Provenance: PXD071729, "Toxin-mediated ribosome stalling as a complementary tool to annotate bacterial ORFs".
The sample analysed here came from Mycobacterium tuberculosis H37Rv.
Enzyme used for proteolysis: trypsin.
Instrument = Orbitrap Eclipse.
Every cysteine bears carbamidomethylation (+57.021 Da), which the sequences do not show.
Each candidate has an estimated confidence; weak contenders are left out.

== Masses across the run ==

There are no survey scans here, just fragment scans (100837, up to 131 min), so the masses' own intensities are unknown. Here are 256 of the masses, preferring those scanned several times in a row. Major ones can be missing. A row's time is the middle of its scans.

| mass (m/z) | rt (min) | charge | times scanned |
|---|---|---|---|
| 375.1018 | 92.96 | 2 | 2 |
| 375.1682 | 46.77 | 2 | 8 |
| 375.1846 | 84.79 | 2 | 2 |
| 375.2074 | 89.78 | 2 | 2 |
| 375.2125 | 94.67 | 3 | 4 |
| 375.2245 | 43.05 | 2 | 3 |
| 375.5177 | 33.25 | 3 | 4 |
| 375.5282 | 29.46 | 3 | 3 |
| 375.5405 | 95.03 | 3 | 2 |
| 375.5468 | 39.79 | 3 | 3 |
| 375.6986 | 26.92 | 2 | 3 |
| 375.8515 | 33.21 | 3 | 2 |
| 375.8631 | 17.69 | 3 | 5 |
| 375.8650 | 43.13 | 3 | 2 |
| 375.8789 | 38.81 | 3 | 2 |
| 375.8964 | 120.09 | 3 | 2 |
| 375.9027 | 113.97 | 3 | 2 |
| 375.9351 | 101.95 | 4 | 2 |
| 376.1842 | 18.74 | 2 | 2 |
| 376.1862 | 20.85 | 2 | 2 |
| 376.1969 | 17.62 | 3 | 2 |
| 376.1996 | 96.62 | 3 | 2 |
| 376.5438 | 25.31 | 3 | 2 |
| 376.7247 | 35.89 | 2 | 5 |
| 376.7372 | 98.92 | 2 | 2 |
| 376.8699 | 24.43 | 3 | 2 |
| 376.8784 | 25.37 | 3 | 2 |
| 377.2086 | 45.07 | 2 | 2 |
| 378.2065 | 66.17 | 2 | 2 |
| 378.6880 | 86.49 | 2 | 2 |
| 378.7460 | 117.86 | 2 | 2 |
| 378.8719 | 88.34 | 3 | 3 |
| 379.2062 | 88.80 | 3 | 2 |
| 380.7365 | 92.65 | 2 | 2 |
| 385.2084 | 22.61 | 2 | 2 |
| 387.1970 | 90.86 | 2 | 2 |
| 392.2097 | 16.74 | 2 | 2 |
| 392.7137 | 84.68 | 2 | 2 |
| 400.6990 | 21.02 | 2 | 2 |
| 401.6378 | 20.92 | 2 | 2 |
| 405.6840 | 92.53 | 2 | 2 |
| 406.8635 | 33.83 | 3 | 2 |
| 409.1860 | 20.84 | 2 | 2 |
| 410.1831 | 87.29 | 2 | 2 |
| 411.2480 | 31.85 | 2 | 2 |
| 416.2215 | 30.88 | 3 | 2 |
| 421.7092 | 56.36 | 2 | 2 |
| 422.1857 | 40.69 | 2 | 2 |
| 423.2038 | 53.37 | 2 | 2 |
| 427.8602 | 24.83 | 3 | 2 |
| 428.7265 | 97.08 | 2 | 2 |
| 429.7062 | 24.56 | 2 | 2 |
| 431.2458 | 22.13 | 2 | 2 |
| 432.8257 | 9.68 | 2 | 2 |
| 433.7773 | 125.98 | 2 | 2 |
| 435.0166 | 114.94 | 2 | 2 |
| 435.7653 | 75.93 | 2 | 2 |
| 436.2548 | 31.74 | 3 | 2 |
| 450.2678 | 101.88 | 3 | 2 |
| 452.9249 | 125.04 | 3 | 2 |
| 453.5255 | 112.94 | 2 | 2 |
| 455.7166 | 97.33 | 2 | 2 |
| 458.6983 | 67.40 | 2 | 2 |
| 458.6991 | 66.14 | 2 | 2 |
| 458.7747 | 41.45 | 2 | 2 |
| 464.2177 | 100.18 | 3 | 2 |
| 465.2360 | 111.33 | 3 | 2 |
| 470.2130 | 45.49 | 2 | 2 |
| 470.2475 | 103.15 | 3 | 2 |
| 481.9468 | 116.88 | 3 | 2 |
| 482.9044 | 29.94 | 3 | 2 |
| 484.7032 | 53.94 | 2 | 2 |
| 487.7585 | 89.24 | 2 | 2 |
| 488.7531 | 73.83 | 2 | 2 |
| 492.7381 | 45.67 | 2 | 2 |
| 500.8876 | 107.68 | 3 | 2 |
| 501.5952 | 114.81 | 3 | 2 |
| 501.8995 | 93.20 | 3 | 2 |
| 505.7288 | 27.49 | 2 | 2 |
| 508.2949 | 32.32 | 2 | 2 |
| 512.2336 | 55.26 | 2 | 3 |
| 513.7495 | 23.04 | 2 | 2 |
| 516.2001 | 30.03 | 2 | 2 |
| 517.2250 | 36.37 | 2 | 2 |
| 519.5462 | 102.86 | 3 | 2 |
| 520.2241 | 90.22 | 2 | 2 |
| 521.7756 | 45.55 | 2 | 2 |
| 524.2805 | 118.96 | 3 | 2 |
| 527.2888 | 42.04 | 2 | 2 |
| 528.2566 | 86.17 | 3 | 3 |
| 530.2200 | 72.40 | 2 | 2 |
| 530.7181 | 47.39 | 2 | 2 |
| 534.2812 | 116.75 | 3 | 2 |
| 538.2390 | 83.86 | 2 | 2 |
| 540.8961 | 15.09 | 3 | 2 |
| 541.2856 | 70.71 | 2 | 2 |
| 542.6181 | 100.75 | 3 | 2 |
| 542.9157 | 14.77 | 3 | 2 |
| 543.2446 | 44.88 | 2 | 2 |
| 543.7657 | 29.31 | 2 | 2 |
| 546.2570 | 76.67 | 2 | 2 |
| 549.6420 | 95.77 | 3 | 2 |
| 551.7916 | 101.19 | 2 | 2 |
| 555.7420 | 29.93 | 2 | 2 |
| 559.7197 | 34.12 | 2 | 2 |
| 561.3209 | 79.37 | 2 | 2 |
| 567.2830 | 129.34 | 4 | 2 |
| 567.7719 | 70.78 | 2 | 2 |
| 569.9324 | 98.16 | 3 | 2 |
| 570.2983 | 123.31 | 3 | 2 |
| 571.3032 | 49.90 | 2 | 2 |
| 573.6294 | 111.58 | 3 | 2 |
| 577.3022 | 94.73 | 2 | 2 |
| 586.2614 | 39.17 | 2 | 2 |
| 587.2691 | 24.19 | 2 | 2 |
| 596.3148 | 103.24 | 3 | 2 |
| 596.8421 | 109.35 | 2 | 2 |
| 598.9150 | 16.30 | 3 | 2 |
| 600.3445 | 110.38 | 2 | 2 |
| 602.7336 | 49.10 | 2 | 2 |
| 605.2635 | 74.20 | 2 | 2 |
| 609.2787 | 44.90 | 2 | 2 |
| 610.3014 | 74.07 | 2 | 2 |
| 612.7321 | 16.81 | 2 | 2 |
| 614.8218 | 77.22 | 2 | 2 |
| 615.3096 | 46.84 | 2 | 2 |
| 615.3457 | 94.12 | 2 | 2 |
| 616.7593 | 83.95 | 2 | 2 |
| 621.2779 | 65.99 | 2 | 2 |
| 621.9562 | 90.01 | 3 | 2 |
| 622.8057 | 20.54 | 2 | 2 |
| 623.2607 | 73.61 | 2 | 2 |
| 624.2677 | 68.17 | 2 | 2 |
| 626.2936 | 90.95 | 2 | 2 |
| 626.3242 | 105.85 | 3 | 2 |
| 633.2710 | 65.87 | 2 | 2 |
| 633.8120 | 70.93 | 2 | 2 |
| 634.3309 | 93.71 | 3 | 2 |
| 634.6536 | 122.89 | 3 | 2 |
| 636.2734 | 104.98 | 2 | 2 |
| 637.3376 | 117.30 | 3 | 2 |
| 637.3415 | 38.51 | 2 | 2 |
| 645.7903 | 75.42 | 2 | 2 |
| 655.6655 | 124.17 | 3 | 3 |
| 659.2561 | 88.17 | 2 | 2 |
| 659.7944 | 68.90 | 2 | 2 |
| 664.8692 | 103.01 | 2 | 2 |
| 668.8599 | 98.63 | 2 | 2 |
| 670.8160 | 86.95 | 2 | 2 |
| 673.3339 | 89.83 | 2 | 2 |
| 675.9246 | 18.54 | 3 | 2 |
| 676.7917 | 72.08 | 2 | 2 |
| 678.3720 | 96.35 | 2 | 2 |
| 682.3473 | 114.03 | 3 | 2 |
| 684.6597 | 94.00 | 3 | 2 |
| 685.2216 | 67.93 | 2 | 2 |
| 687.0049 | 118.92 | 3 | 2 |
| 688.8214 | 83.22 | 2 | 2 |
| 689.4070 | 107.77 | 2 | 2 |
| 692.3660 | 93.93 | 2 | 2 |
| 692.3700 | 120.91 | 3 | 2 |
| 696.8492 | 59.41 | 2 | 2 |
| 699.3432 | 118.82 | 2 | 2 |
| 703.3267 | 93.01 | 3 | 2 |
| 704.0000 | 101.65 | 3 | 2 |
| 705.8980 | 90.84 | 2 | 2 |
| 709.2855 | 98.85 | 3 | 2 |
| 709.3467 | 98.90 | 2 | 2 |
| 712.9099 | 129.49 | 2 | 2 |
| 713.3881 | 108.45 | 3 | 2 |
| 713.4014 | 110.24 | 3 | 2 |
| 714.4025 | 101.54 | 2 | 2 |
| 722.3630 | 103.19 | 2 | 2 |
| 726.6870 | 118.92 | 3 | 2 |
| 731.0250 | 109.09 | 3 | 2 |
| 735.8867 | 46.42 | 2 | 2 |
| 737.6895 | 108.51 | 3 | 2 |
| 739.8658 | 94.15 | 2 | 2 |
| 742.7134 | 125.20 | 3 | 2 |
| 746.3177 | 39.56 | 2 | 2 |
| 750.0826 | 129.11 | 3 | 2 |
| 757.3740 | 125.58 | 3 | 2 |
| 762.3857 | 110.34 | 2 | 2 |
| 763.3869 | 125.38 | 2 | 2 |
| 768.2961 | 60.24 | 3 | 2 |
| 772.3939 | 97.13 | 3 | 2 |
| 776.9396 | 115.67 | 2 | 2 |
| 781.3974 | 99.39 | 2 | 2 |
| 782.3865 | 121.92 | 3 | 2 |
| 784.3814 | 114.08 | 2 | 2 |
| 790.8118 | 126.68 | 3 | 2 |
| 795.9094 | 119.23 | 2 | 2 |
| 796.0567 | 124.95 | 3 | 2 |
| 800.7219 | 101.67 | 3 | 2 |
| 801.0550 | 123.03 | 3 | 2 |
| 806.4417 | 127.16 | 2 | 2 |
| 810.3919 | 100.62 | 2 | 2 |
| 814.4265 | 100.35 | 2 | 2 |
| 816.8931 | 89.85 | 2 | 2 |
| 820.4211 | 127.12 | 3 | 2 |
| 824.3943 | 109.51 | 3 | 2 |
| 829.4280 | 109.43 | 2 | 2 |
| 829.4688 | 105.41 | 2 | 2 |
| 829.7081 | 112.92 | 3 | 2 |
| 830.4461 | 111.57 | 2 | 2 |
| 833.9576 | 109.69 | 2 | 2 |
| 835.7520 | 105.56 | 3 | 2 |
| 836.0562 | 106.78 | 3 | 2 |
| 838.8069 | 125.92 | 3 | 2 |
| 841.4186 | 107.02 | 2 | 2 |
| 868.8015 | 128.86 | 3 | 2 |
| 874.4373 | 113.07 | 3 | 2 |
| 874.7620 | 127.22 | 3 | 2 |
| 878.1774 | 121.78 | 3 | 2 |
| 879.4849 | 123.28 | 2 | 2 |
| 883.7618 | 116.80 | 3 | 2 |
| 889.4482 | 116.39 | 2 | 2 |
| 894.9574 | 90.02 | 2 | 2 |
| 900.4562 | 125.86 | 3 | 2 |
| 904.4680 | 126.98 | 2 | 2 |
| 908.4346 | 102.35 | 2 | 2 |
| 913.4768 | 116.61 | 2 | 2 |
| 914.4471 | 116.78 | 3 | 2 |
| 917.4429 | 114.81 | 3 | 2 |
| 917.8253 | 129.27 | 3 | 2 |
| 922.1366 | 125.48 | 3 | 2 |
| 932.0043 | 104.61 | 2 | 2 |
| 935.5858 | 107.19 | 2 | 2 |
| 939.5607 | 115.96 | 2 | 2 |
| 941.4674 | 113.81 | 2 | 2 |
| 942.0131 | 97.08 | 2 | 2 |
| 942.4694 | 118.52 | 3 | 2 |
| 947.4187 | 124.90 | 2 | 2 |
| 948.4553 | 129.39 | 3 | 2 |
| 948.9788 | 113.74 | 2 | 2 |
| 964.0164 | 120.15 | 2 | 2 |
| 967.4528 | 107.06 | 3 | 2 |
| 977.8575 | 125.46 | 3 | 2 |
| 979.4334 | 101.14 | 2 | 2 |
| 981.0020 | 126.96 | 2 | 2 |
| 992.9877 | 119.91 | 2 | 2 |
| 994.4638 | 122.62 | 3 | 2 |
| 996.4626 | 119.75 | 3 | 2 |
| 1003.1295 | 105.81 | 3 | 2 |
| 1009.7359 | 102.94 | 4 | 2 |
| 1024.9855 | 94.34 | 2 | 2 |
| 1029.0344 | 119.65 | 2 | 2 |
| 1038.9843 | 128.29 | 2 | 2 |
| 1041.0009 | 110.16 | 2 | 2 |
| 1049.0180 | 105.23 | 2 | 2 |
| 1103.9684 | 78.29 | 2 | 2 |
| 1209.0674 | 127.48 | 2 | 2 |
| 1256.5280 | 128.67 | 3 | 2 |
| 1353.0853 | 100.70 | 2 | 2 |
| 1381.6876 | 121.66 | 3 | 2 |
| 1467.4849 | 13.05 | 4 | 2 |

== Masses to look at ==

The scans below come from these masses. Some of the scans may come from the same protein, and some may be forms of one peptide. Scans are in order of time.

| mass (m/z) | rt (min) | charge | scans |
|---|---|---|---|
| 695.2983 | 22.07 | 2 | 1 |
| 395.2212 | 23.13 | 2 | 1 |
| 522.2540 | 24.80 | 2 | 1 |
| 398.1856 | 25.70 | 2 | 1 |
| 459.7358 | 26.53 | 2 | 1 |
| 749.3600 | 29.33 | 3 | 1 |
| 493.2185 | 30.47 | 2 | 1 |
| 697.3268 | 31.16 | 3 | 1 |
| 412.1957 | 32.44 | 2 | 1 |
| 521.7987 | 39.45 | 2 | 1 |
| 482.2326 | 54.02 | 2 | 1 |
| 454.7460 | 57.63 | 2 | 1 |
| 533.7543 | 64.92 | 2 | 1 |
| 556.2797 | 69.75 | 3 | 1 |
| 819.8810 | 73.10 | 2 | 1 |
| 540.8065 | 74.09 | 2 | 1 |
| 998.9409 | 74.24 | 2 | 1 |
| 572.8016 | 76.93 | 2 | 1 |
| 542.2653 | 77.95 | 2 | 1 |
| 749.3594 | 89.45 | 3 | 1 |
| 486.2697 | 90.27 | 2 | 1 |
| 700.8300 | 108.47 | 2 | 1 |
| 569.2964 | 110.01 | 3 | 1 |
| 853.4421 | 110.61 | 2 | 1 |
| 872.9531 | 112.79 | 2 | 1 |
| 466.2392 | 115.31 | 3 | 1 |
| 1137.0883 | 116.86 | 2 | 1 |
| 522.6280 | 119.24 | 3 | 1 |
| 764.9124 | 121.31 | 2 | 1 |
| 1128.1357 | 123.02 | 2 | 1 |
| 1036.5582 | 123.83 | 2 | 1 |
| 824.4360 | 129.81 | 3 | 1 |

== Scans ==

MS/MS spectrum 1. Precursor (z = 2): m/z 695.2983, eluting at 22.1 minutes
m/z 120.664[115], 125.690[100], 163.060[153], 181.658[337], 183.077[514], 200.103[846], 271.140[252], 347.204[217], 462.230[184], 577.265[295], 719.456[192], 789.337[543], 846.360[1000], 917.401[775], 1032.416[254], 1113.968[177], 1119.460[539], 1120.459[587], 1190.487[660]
Best match: AQASDAGPDDDTAR (prob. 99%)
Source protein: Uncharacterized protein Rv0441c (Rv0441c, P9WKW3)
Explained peaks: 183.08 is b(2)-17, 200.10 is b(2), 271.14 is b(3), 347.20 is y(3), 462.23 is y(4), 577.27 is y(5), 789.34 is y(7), 846.36 is y(8), 917.40 is y(9), 1032.42 is y(10), 1119.46 is y(11), 1120.46 is y(11) M+1, 1190.49 is y(12)

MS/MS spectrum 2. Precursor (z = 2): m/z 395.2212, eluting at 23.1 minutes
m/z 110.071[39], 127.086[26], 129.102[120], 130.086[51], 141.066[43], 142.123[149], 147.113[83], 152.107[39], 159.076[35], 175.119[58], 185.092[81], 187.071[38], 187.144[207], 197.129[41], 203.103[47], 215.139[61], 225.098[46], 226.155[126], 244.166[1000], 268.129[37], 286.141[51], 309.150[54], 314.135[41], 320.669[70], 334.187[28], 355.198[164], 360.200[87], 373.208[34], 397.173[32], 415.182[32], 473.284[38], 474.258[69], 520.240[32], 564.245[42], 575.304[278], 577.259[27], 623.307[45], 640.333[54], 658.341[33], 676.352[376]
Best match: ITTTEPK (prob. 99%)
Source protein: Large ribosomal subunit protein bL17 (rplQ, P9WHD3)
Explained peaks: 129.10 is y(1)-18, 130.09 is y(1)-17, 147.11 is y(1), 185.09 is int TT-18, 187.14 is a(2), 197.13 is b(2)-18, 203.10 is int TT, 215.14 is b(2), 226.16 is y(2)-18, 244.17 is y(2), 355.20 is y(3)-18, 373.21 is y(3), 474.26 is y(4), 575.30 is y(5), 658.34 is y(6)-18, 676.35 is y(6)

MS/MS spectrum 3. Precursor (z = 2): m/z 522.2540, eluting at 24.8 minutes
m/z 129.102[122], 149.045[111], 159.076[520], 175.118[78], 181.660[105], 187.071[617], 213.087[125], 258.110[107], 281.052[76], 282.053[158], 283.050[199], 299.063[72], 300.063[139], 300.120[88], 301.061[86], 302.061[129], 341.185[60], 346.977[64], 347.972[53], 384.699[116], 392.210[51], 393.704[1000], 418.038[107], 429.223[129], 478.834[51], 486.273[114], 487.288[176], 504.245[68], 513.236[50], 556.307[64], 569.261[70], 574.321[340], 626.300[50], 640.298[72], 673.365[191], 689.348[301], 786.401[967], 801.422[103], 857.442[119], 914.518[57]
Best match: DAAPDSPTAAK (prob. 99%)
Source protein: Uncharacterized protein Rv0441c (Rv0441c, P9WKW3)
Explained peaks: 129.10 is y(1)-18, 159.08 is a(2), 187.07 is b(2), 213.09 is int PD, 258.11 is b(3), 300.12 is int PDS, 341.19 is int PTAA, 384.70 is y(8)-18^2, 393.70 is y(8)^2, 429.22 is y(9)^2, 487.29 is y(5), 556.31 is y(6)-18, 569.26 is int PDSPTA, 574.32 is y(6), 689.35 is y(7), 786.40 is y(8), 857.44 is y(9)

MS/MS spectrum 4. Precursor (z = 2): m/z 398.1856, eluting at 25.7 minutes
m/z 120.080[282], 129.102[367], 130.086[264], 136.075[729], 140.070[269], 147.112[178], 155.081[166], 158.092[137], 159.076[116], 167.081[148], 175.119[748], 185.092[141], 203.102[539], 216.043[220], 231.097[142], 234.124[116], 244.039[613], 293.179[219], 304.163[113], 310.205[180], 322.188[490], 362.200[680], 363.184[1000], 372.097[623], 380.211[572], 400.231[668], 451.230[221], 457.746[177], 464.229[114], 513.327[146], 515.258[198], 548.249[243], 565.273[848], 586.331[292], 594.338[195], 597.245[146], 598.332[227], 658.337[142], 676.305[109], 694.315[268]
Best match: TETM(ox)AAR (prob. 98%)
Source protein: DNA 3'-5' helicase (Rv3201c, O53347)
Explained peaks: 158.09 is y(1)-17, 175.12 is y(1), 203.10 is a(2), 231.10 is b(2), 400.23 is y(4)-64, 464.23 is y(4), 548.25 is y(5)-17, 565.27 is y(5), 676.31 is y(6)-18, 694.32 is y(6)

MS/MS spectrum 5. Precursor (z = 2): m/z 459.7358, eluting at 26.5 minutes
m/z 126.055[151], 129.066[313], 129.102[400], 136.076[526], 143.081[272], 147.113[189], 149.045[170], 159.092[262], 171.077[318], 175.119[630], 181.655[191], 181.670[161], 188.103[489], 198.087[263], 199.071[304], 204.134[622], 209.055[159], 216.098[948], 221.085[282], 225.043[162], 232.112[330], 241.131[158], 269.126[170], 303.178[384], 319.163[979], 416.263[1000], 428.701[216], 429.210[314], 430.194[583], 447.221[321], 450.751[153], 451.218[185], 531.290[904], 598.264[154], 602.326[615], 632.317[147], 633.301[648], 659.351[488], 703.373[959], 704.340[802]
Best match: TNTADIGAR (prob. 99%)
Source protein: Peptide synthetase (dhbF_1, A0AB33SL19)
Explained peaks: 129.07 is int GA, 175.12 is y(1), 188.10 is a(2), 198.09 is b(2)-18, 199.07 is b(2)-17, 216.10 is b(2), 303.18 is y(3), 416.26 is y(4), 531.29 is y(5), 602.33 is y(6), 703.37 is y(7)

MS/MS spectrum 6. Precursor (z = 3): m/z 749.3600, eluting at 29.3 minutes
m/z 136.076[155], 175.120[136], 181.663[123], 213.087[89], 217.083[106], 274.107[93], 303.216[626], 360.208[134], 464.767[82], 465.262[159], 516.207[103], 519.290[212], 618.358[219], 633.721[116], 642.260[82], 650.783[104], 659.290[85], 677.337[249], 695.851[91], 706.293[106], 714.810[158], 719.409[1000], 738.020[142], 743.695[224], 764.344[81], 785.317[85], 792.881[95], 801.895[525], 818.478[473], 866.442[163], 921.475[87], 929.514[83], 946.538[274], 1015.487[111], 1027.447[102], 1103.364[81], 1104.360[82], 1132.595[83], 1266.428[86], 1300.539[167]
Best match: TDGNQKPDGNSGEQVTVTDKR (prob. 99%)
Source protein: Protein GrpE (grpE, P9WMT5)
Explained peaks: 175.12 is y(1), 213.09 is int PD, 217.08 is b(2), 274.11 is b(3), 303.22 is y(2), 360.21 is y(6)^2, 464.77 is y(8)-18^2, 465.26 is y(8)-17^2, 516.21 is b(5), 519.29 is y(4), 618.36 is y(5), 642.26 is b(13)-17^2, 650.78 is b(13)^2, 677.34 is y(19)^3, 695.85 is y(13)^2, 706.29 is b(14)-17^2, 714.81 is b(14)^2, 719.41 is y(6), 743.70 is prec-17^3, 764.34 is b(15)^2, 792.88 is y(15)-18^2, 801.90 is y(15)^2, 818.48 is y(7), 921.48 is y(17)-17^2, 929.51 is y(8)-17, 946.54 is y(8), 1015.49 is y(19)^2, 1027.45 is b(10), 1132.60 is y(10), 1300.54 is b(13)

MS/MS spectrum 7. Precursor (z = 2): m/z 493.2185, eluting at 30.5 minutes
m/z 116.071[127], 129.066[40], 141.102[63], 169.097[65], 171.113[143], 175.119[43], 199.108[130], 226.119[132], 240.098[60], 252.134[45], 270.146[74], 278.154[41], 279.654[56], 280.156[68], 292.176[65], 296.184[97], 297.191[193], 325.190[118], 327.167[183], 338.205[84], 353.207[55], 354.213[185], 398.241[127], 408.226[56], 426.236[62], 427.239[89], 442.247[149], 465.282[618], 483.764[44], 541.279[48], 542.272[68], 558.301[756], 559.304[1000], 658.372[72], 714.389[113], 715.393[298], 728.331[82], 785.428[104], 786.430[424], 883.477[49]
Best match: EQADTYMK (prob. 90%)
Source protein: F420H(2)-dependent quinone reductase Rv1558 (Rv1558, P9WP11)
Explained peaks: 240.10 is b(2)-18, 278.15 is y(2), 542.27 is y(4), 728.33 is y(6)
Probable second peptide in the scan: TPAGVPAGASR/2 at m/z 492.27, with 175.12 is y(1), 199.11 is b(2), 270.15 is b(3), 327.17 is b(4), 426.24 is b(5), 558.30 is y(6), 714.39 is y(8), 785.43 is y(9)

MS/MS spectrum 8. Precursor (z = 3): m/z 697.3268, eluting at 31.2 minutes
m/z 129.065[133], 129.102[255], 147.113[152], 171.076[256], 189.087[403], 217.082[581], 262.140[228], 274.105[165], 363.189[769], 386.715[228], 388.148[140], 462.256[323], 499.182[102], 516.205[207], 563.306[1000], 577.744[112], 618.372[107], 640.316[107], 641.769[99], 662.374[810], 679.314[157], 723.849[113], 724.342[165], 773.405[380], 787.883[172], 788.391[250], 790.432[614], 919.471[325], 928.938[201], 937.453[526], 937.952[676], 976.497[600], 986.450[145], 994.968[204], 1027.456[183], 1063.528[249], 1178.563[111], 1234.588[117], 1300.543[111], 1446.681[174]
Compared with scan 6, the neutral mass is about 156.10 Da lighter. Shared peaks include scan 6's b(2), b(3), b(5), b(10) and b(13). Shifted by that mass: scan 6's y(2) to 147.11 (y(1) here), y(4) to 363.19 (y(3) here), y(5) to 462.26 (y(4) here), y(6) to 563.31 (y(5) here), y(7) to 662.37 (y(6) here).
Best match: TDGNQKPDGNSGEQVTVTDK (prob. 99%)
Source protein: Protein GrpE (grpE, P9WMT5)
Explained peaks: 129.10 is y(1)-18, 147.11 is y(1), 189.09 is a(2), 217.08 is b(2), 262.14 is y(2), 274.11 is b(3), 363.19 is y(3), 386.72 is y(7)-18^2, 388.15 is b(4), 462.26 is y(4), 499.18 is b(5)-17, 516.21 is b(5), 563.31 is y(5), 577.74 is b(12)-17^2, 641.77 is b(13)-18^2, 662.37 is y(6), 723.85 is y(14)^2, 773.41 is y(7)-17, 787.88 is y(15)^2, 788.39 is y(15)^2 M+1, 790.43 is y(7), 919.47 is y(8), 928.94 is y(18)-17^2, 937.45 is y(18)^2, 937.95 is y(18)^2 M+1, 976.50 is y(9), 986.45 is y(19)-17^2, 994.97 is y(19)^2, 1027.46 is b(10), 1063.53 is y(10), 1234.59 is y(12), 1300.54 is b(13), 1446.68 is y(14)

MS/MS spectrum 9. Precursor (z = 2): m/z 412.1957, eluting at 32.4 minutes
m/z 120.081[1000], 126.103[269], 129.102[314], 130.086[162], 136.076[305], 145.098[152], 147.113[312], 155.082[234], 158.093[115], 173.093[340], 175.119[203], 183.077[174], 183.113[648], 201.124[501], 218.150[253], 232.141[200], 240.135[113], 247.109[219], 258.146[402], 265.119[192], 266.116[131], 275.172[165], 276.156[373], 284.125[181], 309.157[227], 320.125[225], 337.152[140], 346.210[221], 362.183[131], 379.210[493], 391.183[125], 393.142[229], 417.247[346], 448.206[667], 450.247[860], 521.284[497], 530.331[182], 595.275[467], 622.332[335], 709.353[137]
Best match: EVFGDEK (prob. 99%)
Source protein: F420H(2)-dependent quinone reductase Rv1558 (Rv1558, P9WP11)
Explained peaks: 120.08 is imm F, 129.10 is y(1)-18, 130.09 is y(1)-17, 147.11 is y(1), 201.12 is a(2), 258.15 is y(2)-18, 276.16 is y(2), 320.13 is int FGD, 391.18 is y(3), 448.21 is y(4), 595.28 is y(5)
Probable second peptide in the scan: EATAAFGR/2 at m/z 411.71, with 175.12 is y(1), 232.14 is y(2), 379.21 is y(3), 450.25 is y(4), 521.28 is y(5), 622.33 is y(6)

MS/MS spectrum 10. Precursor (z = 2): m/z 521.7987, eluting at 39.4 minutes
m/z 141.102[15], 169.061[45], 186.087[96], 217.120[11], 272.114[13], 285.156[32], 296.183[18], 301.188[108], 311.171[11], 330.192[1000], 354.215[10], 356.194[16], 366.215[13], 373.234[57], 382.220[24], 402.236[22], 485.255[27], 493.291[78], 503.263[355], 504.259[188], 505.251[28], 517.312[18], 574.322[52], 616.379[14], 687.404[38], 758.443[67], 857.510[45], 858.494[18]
Best match: GQVAIATTPGK (prob. 99%)
Source protein: Putative gluconeogenesis factor (Rv1422, P9WMU5)
Explained peaks: 169.06 is b(2)-17, 186.09 is b(2), 285.16 is b(3), 301.19 is y(3), 356.19 is b(4), 402.24 is y(4), 493.29 is y(10)^2, 574.32 is y(6), 687.40 is y(7), 758.44 is y(8), 857.51 is y(9)

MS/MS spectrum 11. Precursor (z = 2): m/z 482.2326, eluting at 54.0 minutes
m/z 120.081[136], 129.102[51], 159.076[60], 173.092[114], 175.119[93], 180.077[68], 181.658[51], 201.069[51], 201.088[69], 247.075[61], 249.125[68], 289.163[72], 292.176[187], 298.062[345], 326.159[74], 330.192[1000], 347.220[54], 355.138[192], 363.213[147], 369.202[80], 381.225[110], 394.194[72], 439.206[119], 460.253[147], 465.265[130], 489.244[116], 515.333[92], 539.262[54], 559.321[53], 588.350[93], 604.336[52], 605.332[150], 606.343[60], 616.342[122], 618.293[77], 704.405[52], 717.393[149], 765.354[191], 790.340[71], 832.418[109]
Best match: MDTGVTSPR (prob. 90%)
Source protein: Transcriptional regulatory protein PrrA (prrA, P9WGM1)
Explained peaks: 175.12 is y(1), 247.08 is b(2), 460.25 is y(4), 559.32 is y(5), 616.34 is y(6), 717.39 is y(7), 832.42 is y(8)

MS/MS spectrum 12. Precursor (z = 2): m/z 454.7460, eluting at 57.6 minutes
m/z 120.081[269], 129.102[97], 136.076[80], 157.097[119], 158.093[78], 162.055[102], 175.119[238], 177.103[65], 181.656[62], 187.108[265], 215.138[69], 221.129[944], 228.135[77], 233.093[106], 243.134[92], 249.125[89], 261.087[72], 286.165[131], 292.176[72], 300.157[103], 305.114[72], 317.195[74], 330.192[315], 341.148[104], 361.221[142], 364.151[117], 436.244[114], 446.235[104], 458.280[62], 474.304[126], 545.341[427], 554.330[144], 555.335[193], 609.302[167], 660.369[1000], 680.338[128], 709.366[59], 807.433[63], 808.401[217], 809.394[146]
Best match: TFDAIVSR (prob. 99%)
Source protein: Group 2 truncated hemoglobin GlbO (glbO, P9WN23)
Explained peaks: 120.08 is imm F, 158.09 is y(1)-17, 175.12 is y(1), 187.11 is int VS, 221.13 is a(2), 249.13 is b(2), 300.16 is int DAI, 361.22 is y(3), 364.15 is b(3), 446.24 is prec-17^2, 474.30 is y(4), 545.34 is y(5), 660.37 is y(6), 807.43 is y(7)
Probable second peptide in the scan: VGAAYEAAR/2 at m/z 454.24, with 157.10 is b(2), 228.14 is b(3), 317.20 is y(3), 609.30 is y(5), 680.34 is y(6), 808.40 is y(8)

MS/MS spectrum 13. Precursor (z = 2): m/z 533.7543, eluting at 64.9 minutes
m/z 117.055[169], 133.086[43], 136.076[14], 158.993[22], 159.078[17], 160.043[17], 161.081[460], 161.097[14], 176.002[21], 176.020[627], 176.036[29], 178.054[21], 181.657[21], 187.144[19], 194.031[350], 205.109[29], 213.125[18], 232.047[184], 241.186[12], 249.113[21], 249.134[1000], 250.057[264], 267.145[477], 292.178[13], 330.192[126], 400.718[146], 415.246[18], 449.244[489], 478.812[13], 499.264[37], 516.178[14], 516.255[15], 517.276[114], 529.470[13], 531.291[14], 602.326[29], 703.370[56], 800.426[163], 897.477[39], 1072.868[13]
Best match: M(ox)TNTADIGAR via the M+1 peak (prob. 55%)
Source protein: Peptide synthetase (dhbF_1, A0AB33SL19), if the peptide is right
Explained peaks: 531.29 is y(5), 602.33 is y(6), 703.37 is y(7)

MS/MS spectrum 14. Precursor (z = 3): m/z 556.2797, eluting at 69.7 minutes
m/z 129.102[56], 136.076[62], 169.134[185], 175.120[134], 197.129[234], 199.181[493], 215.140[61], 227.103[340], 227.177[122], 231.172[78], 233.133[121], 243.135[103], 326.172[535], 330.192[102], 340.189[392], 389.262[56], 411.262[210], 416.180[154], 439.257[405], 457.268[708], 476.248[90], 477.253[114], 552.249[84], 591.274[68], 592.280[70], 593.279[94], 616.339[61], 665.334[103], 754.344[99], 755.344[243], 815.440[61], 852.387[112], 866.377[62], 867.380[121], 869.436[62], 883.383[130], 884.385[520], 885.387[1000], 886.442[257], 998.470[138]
Best match: unknown

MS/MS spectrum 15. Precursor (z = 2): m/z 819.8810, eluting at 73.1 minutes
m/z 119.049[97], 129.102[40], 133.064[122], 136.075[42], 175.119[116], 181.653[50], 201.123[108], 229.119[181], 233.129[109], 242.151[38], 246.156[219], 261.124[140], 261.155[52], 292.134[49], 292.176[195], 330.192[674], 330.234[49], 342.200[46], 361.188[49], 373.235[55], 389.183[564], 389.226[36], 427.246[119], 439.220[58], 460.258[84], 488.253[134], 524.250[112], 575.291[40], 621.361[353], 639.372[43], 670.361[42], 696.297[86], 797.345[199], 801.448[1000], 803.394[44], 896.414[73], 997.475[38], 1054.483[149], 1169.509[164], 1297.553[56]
Best match: VELQDGTVTGDYDAR (prob. 99%)
Source protein: F420H(2)-dependent quinone reductase Rv1558 (Rv1558, P9WP11)
Explained peaks: 136.08 is imm Y, 175.12 is y(1), 201.12 is a(2), 229.12 is b(2), 246.16 is y(2), 342.20 is b(3), 361.19 is y(3), 524.25 is y(4), 696.30 is y(6), 797.35 is y(7), 896.41 is y(8), 997.48 is y(9), 1054.48 is y(10), 1169.51 is y(11), 1297.55 is y(12)

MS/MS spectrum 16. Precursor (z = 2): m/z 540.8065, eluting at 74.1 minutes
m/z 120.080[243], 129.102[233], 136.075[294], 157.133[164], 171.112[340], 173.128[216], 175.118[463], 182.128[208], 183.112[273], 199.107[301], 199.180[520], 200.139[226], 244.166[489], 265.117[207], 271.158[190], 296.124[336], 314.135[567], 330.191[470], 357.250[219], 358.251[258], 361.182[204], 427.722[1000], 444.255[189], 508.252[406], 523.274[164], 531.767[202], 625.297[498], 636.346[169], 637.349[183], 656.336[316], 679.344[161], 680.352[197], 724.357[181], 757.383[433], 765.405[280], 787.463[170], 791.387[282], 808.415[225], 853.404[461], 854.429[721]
Best match: LLPTDPPATR (prob. 99%)
Source protein: Putative gluconeogenesis factor (Rv1422, P9WMU5)
Explained peaks: 175.12 is y(1), 199.18 is a(2), 271.16 is y(5)^2, 296.12 is int PTD-18, 314.14 is int PTD, 427.72 is y(8)^2, 444.26 is y(4), 637.35 is b(6), 656.34 is y(6), 757.38 is y(7), 854.43 is y(8)

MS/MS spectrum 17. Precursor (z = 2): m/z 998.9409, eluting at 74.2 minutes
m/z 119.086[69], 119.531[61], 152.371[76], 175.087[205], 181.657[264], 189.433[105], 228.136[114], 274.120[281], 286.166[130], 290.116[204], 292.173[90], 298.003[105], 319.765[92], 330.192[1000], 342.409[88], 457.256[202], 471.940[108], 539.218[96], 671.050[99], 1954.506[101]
Best match: no reliable match

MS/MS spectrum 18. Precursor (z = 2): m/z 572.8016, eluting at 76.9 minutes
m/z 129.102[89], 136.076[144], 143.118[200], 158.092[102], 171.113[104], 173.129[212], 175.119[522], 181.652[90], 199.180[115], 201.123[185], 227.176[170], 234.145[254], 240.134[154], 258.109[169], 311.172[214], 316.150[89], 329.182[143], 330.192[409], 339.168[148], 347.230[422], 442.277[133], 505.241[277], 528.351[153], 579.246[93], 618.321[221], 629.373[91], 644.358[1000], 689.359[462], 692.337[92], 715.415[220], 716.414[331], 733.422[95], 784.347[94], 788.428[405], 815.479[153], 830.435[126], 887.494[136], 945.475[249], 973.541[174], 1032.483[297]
Best match: EGAVVALGTGDR (prob. 99%)
Source protein: Medium/long-chain-fatty-acid--[acyl-carrier-protein] ligase MbtM (mbtM, P9WQ41)
Explained peaks: 158.09 is y(1)-17, 175.12 is y(1), 258.11 is b(3), 329.18 is int LGTG, 339.17 is b(4)-18, 505.24 is y(5), 618.32 is y(6), 689.36 is y(7), 788.43 is y(8), 887.49 is y(9)

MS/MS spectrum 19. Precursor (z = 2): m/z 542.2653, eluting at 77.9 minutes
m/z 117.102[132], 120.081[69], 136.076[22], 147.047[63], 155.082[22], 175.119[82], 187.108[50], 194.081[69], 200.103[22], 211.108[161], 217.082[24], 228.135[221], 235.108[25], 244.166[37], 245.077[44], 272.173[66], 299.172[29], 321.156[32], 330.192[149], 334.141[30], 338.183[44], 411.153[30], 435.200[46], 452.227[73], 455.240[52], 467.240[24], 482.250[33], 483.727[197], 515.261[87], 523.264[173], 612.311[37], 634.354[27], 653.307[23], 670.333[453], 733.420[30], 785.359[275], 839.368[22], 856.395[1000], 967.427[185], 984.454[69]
Best match: VQADFANYR (prob. 99%)
Source protein: Protein GrpE (grpE, P9WMT5)
Explained peaks: 120.08 is imm F, 136.08 is imm Y, 175.12 is y(1), 200.10 is int QA, 211.11 is b(2)-17, 228.14 is b(2), 299.17 is b(3), 321.16 is y(2)-17, 334.14 is int ADF, 338.18 is y(2), 435.20 is y(3)-17, 452.23 is y(3), 483.73 is y(8)-18^2, 523.26 is y(4), 653.31 is y(5)-17, 670.33 is y(5), 785.36 is y(6), 839.37 is y(7)-17, 856.40 is y(7), 967.43 is y(8)-17, 984.45 is y(8)

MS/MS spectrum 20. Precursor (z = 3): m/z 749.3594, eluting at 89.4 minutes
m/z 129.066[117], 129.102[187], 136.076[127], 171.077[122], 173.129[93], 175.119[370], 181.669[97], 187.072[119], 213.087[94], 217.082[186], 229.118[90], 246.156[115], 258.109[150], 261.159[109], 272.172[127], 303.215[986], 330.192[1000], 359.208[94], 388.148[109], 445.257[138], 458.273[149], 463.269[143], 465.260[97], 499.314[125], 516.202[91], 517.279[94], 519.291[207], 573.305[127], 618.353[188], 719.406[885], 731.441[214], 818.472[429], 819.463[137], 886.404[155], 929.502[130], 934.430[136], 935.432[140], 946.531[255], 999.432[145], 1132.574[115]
The same precursor as scan 6, but 60 min later. Shared peaks include scan 6's b(5), y(1), y(2), y(4), y(5), y(6), y(7) and y(8).
Best match: TDGNQKPDGNSGEQVTVTDKR (prob. 99%)
Source protein: Protein GrpE (grpE, P9WMT5)
Explained peaks: 175.12 is y(1), 187.07 is int GE, 213.09 is int PD, 217.08 is b(2), 258.11 is int EQ, 303.22 is y(2), 388.15 is b(4), 465.26 is y(8)-17^2, 516.20 is b(5), 519.29 is y(4), 618.35 is y(5), 719.41 is y(6), 818.47 is y(7), 929.50 is y(8)-17, 946.53 is y(8)

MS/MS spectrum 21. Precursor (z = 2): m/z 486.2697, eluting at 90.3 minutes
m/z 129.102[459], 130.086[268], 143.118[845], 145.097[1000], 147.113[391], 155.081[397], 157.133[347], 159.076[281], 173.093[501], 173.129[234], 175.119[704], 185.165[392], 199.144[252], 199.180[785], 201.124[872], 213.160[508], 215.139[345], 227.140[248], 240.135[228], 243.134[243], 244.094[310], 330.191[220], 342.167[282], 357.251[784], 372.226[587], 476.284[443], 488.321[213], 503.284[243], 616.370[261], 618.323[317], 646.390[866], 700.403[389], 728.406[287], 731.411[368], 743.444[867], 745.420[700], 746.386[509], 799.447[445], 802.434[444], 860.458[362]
Best match: TAAGWQPLK (prob. 99%)
Source protein: Possible conserved exported protein (Rv0309, O07236)
Explained peaks: 129.10 is y(1)-18, 130.09 is y(1)-17, 145.10 is a(2), 147.11 is y(1), 155.08 is b(2)-18, 173.09 is b(2), 357.25 is y(3), 728.41 is y(6), 799.45 is y(7)

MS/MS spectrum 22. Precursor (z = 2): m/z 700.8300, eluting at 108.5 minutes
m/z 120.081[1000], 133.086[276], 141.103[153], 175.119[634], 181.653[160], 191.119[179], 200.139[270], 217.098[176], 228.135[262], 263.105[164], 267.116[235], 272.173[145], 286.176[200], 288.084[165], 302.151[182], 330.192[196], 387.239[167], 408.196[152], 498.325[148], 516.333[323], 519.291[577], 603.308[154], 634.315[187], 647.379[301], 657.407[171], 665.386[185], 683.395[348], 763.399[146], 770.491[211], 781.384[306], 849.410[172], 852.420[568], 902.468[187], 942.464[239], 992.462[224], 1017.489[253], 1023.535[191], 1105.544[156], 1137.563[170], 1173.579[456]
Best match: M(ox)FLEQYWGGPR via the M+1 peak (prob. 30%)
Source protein: Group 2 truncated hemoglobin GlbO (glbO, P9WN23), if the peptide is right
Explained peaks: 120.08 is imm F, 175.12 is y(1), 267.12 is a(2), 272.17 is y(2), 408.20 is b(3), 992.46 is y(8), 1105.54 is y(9)

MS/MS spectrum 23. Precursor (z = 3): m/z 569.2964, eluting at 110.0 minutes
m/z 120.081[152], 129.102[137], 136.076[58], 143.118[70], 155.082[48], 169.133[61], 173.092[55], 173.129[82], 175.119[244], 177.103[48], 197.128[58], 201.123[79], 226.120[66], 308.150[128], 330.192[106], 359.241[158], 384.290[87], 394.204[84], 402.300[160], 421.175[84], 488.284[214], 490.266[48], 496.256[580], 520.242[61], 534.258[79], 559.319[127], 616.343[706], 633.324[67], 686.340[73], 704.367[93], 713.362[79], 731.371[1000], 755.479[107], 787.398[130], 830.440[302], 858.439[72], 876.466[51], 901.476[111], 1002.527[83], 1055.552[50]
Best match: LSGFEVATAVDGAEALR (prob. 99%)
Source protein: Transcriptional regulatory protein PrrA (prrA, P9WGM1)
Explained peaks: 120.08 is imm F, 155.08 is int AT-18, 173.09 is int AT, 173.13 is a(2), 175.12 is y(1), 201.12 is b(2), 359.24 is y(3), 421.18 is int SGFE, 488.28 is y(4), 534.26 is b(5), 559.32 is y(5), 616.34 is y(6), 633.32 is b(6), 704.37 is b(7), 713.36 is y(7)-18, 731.37 is y(7), 787.40 is b(8)-18, 830.44 is y(8), 858.44 is b(9)-18, 901.48 is y(9), 1002.53 is y(10), 1055.55 is y(11)-18

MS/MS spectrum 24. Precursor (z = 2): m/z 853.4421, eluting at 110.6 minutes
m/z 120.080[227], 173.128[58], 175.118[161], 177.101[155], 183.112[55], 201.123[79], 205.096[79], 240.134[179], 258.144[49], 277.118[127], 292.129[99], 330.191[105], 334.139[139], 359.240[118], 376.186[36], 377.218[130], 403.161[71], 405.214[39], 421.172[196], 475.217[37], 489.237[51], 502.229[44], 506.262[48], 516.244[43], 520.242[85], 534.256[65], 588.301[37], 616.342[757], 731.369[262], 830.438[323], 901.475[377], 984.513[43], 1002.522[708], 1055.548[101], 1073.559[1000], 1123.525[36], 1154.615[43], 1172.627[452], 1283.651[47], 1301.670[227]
Same neutral mass as scan 23, in a different charge state. The peaks in common include that scan's b(5), y(1), y(3), y(6), y(7), y(8), y(9) and y(10).
Best match: LSGFEVATAVDGAEALR (prob. 99%)
Source protein: Transcriptional regulatory protein PrrA (prrA, P9WGM1)
Explained peaks: 120.08 is imm F, 173.13 is a(2), 175.12 is y(1), 177.10 is int GF-28, 183.11 is b(2)-18, 201.12 is b(2), 205.10 is int GF, 240.13 is b(3)-18, 258.14 is b(3), 277.12 is int FE, 292.13 is int SGF, 334.14 is int GFE, 359.24 is y(3), 376.19 is int FEV, 377.22 is a(4), 405.21 is b(4), 421.17 is int SGFE, 506.26 is a(5), 516.24 is b(5)-18, 534.26 is b(5), 616.34 is y(6), 731.37 is y(7), 830.44 is y(8), 901.48 is y(9), 984.51 is y(10)-18, 1002.52 is y(10), 1055.55 is y(11)-18, 1073.56 is y(11), 1154.62 is y(12)-18, 1172.63 is y(12), 1283.65 is y(13)-18, 1301.67 is y(13)

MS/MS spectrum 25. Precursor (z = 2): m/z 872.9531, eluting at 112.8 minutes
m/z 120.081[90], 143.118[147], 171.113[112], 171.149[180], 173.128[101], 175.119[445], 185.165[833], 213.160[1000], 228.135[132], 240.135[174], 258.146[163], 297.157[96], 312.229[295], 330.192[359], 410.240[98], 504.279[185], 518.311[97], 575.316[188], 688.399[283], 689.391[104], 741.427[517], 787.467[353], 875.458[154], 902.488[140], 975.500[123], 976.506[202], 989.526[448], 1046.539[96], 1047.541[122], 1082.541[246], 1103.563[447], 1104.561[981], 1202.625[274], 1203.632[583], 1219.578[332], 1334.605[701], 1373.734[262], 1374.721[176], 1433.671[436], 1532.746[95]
Best match: VLVVDDDSDVLASLER (prob. 99%)
Source protein: Transcriptional regulatory protein PrrA (prrA, P9WGM1)
Explained peaks: 175.12 is y(1), 185.17 is a(2), 213.16 is b(2), 312.23 is b(3), 504.28 is y(4), 575.32 is y(5), 688.40 is y(6), 787.47 is y(7), 902.49 is y(8), 989.53 is y(9), 1104.56 is y(10), 1219.58 is y(11), 1334.61 is y(12), 1433.67 is y(13), 1532.75 is y(14)
Probable second peptide in the scan: GLSIGIVGATGQVGQVMR/2 at m/z 871.98, with 171.11 is b(2), 258.15 is b(3), 975.50 is y(9), 1046.54 is y(10), 1103.56 is y(11), 1202.63 is y(12)

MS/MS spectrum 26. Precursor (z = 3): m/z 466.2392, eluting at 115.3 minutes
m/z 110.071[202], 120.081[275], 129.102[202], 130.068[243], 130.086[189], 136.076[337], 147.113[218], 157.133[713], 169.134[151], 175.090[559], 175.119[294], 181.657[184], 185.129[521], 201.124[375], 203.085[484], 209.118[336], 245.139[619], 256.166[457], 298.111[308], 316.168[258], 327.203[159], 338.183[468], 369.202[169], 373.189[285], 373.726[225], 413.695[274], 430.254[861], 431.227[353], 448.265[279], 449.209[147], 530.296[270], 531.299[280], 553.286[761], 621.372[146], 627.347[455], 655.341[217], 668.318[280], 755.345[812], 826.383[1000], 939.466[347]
Best match: MALAALASDSPHGR (prob. 99%)
Source protein: Putative gluconeogenesis factor (Rv1422, P9WMU5)
Explained peaks: 110.07 is imm H, 175.09 is a(2), 175.12 is y(1), 203.09 is b(2), 256.17 is int ALA, 316.17 is b(3), 327.20 is int ALAA, 369.20 is y(3), 413.70 is y(8)^2, 553.29 is y(5), 668.32 is y(6), 755.35 is y(7), 826.38 is y(8), 939.47 is y(9)

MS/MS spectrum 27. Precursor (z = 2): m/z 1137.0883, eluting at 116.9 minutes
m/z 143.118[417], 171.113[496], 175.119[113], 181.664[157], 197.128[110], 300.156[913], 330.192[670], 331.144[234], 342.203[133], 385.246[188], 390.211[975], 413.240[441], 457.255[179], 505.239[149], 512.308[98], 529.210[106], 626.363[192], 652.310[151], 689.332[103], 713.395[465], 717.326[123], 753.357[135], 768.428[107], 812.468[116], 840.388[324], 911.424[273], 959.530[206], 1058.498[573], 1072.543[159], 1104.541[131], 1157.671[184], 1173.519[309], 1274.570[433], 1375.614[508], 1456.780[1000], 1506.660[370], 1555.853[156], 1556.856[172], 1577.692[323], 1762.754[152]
Best match: VASECGIVPSDVVFVSPGSLPR via the M+1 peak (prob. 90%)
Source protein: Medium/long-chain-fatty-acid--[acyl-carrier-protein] ligase MbtM (mbtM, P9WQ41)
Explained peaks: 143.12 is a(2), 171.11 is b(2), 175.12 is y(1), 331.14 is int CGI, 529.21 is b(5)-18, 626.36 is y(6), 689.33 is a(7), 713.40 is y(7), 717.33 is b(7), 812.47 is y(8), 959.53 is y(9), 1157.67 is y(11), 1456.78 is y(14), 1555.85 is y(15), 1556.86 is y(15) M+1

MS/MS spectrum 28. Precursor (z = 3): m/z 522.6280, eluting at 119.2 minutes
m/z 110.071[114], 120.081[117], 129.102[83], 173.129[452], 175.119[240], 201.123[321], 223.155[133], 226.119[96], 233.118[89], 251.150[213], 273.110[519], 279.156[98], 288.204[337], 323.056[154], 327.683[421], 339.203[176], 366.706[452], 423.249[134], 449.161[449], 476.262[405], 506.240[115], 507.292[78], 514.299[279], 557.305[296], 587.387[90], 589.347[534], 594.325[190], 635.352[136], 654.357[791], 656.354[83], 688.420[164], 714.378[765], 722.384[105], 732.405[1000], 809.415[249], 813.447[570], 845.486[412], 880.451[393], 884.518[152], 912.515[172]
Best match: LRSELDVVPPGDLR (prob. 90%)
Source protein: Putative gluconeogenesis factor (Rv1422, P9WMU5)
Explained peaks: 175.12 is y(1), 279.16 is y(5)^2, 288.20 is y(2), 327.68 is y(6)^2, 557.31 is y(5), 654.36 is y(6), 714.38 is b(6), 813.45 is b(7), 884.52 is a(8), 912.52 is b(8)

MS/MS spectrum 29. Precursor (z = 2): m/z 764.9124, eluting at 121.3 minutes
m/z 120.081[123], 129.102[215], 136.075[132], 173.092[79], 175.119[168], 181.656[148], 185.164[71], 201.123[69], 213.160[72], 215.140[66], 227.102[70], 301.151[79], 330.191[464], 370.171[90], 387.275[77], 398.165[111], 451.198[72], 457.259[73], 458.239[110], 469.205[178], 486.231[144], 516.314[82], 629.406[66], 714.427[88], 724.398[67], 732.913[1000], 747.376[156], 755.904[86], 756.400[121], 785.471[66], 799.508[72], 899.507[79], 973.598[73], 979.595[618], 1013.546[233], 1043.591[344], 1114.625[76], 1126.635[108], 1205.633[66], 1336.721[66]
Best match: KGDNAPM(ox)AVIELVR (prob. 99%)
Source protein: Large ribosomal subunit protein bL17 (rplQ, P9WHD3)
Explained peaks: 175.12 is y(1), 301.15 is b(3), 387.28 is y(3), 398.17 is b(4)-17, 458.24 is a(5), 469.21 is b(5)-17, 486.23 is b(5), 516.31 is y(4), 629.41 is y(5), 732.91 is prec-64^2, 755.90 is prec-18^2, 756.40 is prec-17^2, 799.51 is y(7), 979.60 is y(9)-64, 1043.59 is y(9), 1114.63 is y(10), 1336.72 is y(13)-64

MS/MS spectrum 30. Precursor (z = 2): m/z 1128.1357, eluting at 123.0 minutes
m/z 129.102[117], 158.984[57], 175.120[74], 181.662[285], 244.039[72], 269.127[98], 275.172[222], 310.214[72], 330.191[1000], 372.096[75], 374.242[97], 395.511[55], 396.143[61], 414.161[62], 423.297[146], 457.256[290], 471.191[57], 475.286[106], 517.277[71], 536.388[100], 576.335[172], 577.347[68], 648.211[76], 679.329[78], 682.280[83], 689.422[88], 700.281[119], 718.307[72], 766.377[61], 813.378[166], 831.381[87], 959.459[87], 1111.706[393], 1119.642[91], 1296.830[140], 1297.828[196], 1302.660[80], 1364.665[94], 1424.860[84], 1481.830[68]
Best match: SGGTEGTQLQGKPVILLTTVGAK (prob. 90%)
Source protein: F420H(2)-dependent quinone reductase Rv1558 (Rv1558, P9WP11)
Explained peaks: 129.10 is y(1)-18, 275.17 is y(3), 310.21 is int PVI, 374.24 is y(4), 414.16 is b(5)-18, 423.30 is int PVIL, 471.19 is b(6)-18, 475.29 is y(5), 576.34 is y(6), 689.42 is y(7), 700.28 is b(8)-18, 718.31 is b(8), 813.38 is b(9)-18, 831.38 is b(9), 959.46 is b(10), 1111.71 is y(11), 1119.64 is prec-17^2, 1296.83 is y(13), 1297.83 is y(13) M+1, 1424.86 is y(14)

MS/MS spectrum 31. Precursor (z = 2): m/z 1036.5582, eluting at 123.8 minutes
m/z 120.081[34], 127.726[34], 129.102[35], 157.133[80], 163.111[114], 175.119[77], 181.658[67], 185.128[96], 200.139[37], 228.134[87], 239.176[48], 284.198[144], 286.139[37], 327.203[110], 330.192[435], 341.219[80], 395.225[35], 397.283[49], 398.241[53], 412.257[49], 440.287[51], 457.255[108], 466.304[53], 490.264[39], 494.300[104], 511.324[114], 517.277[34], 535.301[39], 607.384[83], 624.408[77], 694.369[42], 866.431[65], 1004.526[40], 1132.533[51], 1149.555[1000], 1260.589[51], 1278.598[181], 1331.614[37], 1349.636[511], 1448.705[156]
Best match: ALVLNLVAEPGETAGFSVER (prob. 99%)
Source protein: Putative gluconeogenesis factor (Rv1422, P9WMU5)
Explained peaks: 120.08 is imm F, 157.13 is a(2), 175.12 is y(1), 185.13 is b(2), 200.14 is int LN-28, 228.13 is int LN, 284.20 is b(3), 327.20 is int VLN, 341.22 is int LNL, 397.28 is b(4), 398.24 is int NLVA, 440.29 is int LVLN, 490.26 is y(4), 494.30 is b(5)-17, 511.32 is b(5), 607.38 is b(6)-17, 624.41 is b(6), 866.43 is y(8), 1132.53 is y(11)-17, 1149.56 is y(11), 1260.59 is y(12)-18, 1278.60 is y(12), 1331.61 is y(13)-18, 1349.64 is y(13), 1448.71 is y(14)

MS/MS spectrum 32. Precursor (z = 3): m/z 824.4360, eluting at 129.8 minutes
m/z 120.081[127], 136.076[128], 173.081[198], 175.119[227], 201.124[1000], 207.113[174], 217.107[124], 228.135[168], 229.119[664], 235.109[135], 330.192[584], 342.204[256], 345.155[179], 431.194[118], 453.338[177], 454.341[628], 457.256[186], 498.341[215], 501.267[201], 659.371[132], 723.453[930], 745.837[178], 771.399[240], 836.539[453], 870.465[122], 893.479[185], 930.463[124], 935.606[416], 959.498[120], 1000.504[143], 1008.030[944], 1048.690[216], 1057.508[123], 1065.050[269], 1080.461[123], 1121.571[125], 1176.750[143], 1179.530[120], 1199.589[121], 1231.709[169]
Best match: unassigned
Seems to contain ions of: DLLNPDQNSCHQIVLPQPILR/3 at m/z 824.10, with 175.12 is y(1), 229.12 is b(2), 342.20 is b(3), 498.34 is y(4), 723.45 is y(6), 836.54 is y(7), 935.61 is y(8), 1048.69 is y(9), 1176.75 is y(10)

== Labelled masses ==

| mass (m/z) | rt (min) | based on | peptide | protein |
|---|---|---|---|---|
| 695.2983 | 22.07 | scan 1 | AQASDAGPDDDTAR | Rv0441c |
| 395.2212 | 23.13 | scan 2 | ITTTEPK | rplQ |
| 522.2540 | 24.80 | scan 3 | DAAPDSPTAAK | Rv0441c |
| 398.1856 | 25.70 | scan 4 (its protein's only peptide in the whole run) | TETM(ox)AAR | DNA 3'-5' helicase (O53347) (rests on one peptide) |
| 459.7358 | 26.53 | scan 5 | TNTADIGAR | Peptide synthetase (A0AB33SL19) |
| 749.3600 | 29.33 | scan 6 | TDGNQKPDGNSGEQVTVTDKR | grpE |
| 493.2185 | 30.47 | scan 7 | EQADTYMK | Rv1558 |
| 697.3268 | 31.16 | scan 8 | TDGNQKPDGNSGEQVTVTDK | grpE |
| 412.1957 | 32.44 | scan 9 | EVFGDEK | Rv1558 |
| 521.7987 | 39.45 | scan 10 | GQVAIATTPGK | Rv1422 |
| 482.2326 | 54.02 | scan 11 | MDTGVTSPR | prrA |
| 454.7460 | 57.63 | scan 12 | TFDAIVSR | glbO |
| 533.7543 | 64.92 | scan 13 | M(ox)TNTADIGAR via the M+1 peak (uncertain) | Peptide synthetase (A0AB33SL19), if the peptide is right |
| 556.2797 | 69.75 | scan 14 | not assigned | - |
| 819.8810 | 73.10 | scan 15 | VELQDGTVTGDYDAR | Rv1558 |
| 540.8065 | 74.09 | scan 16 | LLPTDPPATR | Rv1422 |
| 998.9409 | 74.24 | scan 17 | not assigned | - |
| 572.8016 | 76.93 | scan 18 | EGAVVALGTGDR | mbtM |
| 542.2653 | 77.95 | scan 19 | VQADFANYR | grpE |
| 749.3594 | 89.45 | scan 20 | TDGNQKPDGNSGEQVTVTDKR | grpE |
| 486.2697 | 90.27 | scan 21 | TAAGWQPLK | Possible conserved exported protein (O07236) |
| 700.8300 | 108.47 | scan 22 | M(ox)FLEQYWGGPR via the M+1 peak (only a guess) | glbO, if the peptide is right |
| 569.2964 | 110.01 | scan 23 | LSGFEVATAVDGAEALR | prrA |
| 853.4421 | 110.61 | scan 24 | LSGFEVATAVDGAEALR | prrA |
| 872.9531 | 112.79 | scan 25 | VLVVDDDSDVLASLER | prrA |
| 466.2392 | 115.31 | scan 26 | MALAALASDSPHGR | Rv1422 |
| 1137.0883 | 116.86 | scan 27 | VASECGIVPSDVVFVSPGSLPR via the M+1 peak | mbtM |
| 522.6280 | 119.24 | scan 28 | LRSELDVVPPGDLR | Rv1422 |
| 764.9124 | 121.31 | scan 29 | KGDNAPM(ox)AVIELVR | rplQ |
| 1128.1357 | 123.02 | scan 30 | SGGTEGTQLQGKPVILLTTVGAK | Rv1558 |
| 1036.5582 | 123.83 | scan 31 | ALVLNLVAEPGETAGFSVER | Rv1422 |
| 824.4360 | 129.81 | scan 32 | not assigned | - |

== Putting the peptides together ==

- Scans 1 and 3: 2 peptides of Uncharacterized protein Rv0441c (Rv0441c, P9WKW3). These scans cover residues 94-107 and 120-130 of its 142 residues.
- Scans 2 and 29: 2 peptides of Large ribosomal subunit protein bL17 (rplQ, P9WHD3). These scans cover residues 34-40 and 104-117 of its 180 residues.
- Scans 6, 8, 19 and 20: 3 peptides of Protein GrpE (grpE, P9WMT5). These scans cover residues 2-22 and 65-73 of its 235 residues.
- Scans 7, 9, 15 and 30: 4 peptides of F420H(2)-dependent quinone reductase Rv1558 (Rv1558, P9WP11). These scans cover residues 17-47 and 90-111 of its 148 residues.
- Scans 10, 16, 26, 28 and 31: 5 peptides of Putative gluconeogenesis factor (Rv1422, P9WMU5). These scans cover residues 44-71, 153-163, 169-178 and 222-241 of its 342 residues.
- Scans 11, 23, 24 and 25: 3 peptides of Transcriptional regulatory protein PrrA (prrA, P9WGM1). These scans cover residues 1-25 and 29-45 of its 233 residues.
- Scans 18 and 27: 2 peptides of Medium/long-chain-fatty-acid--[acyl-carrier-protein] ligase MbtM (mbtM, P9WQ41). These scans cover residues 442-453 and 481-502 of its 521 residues.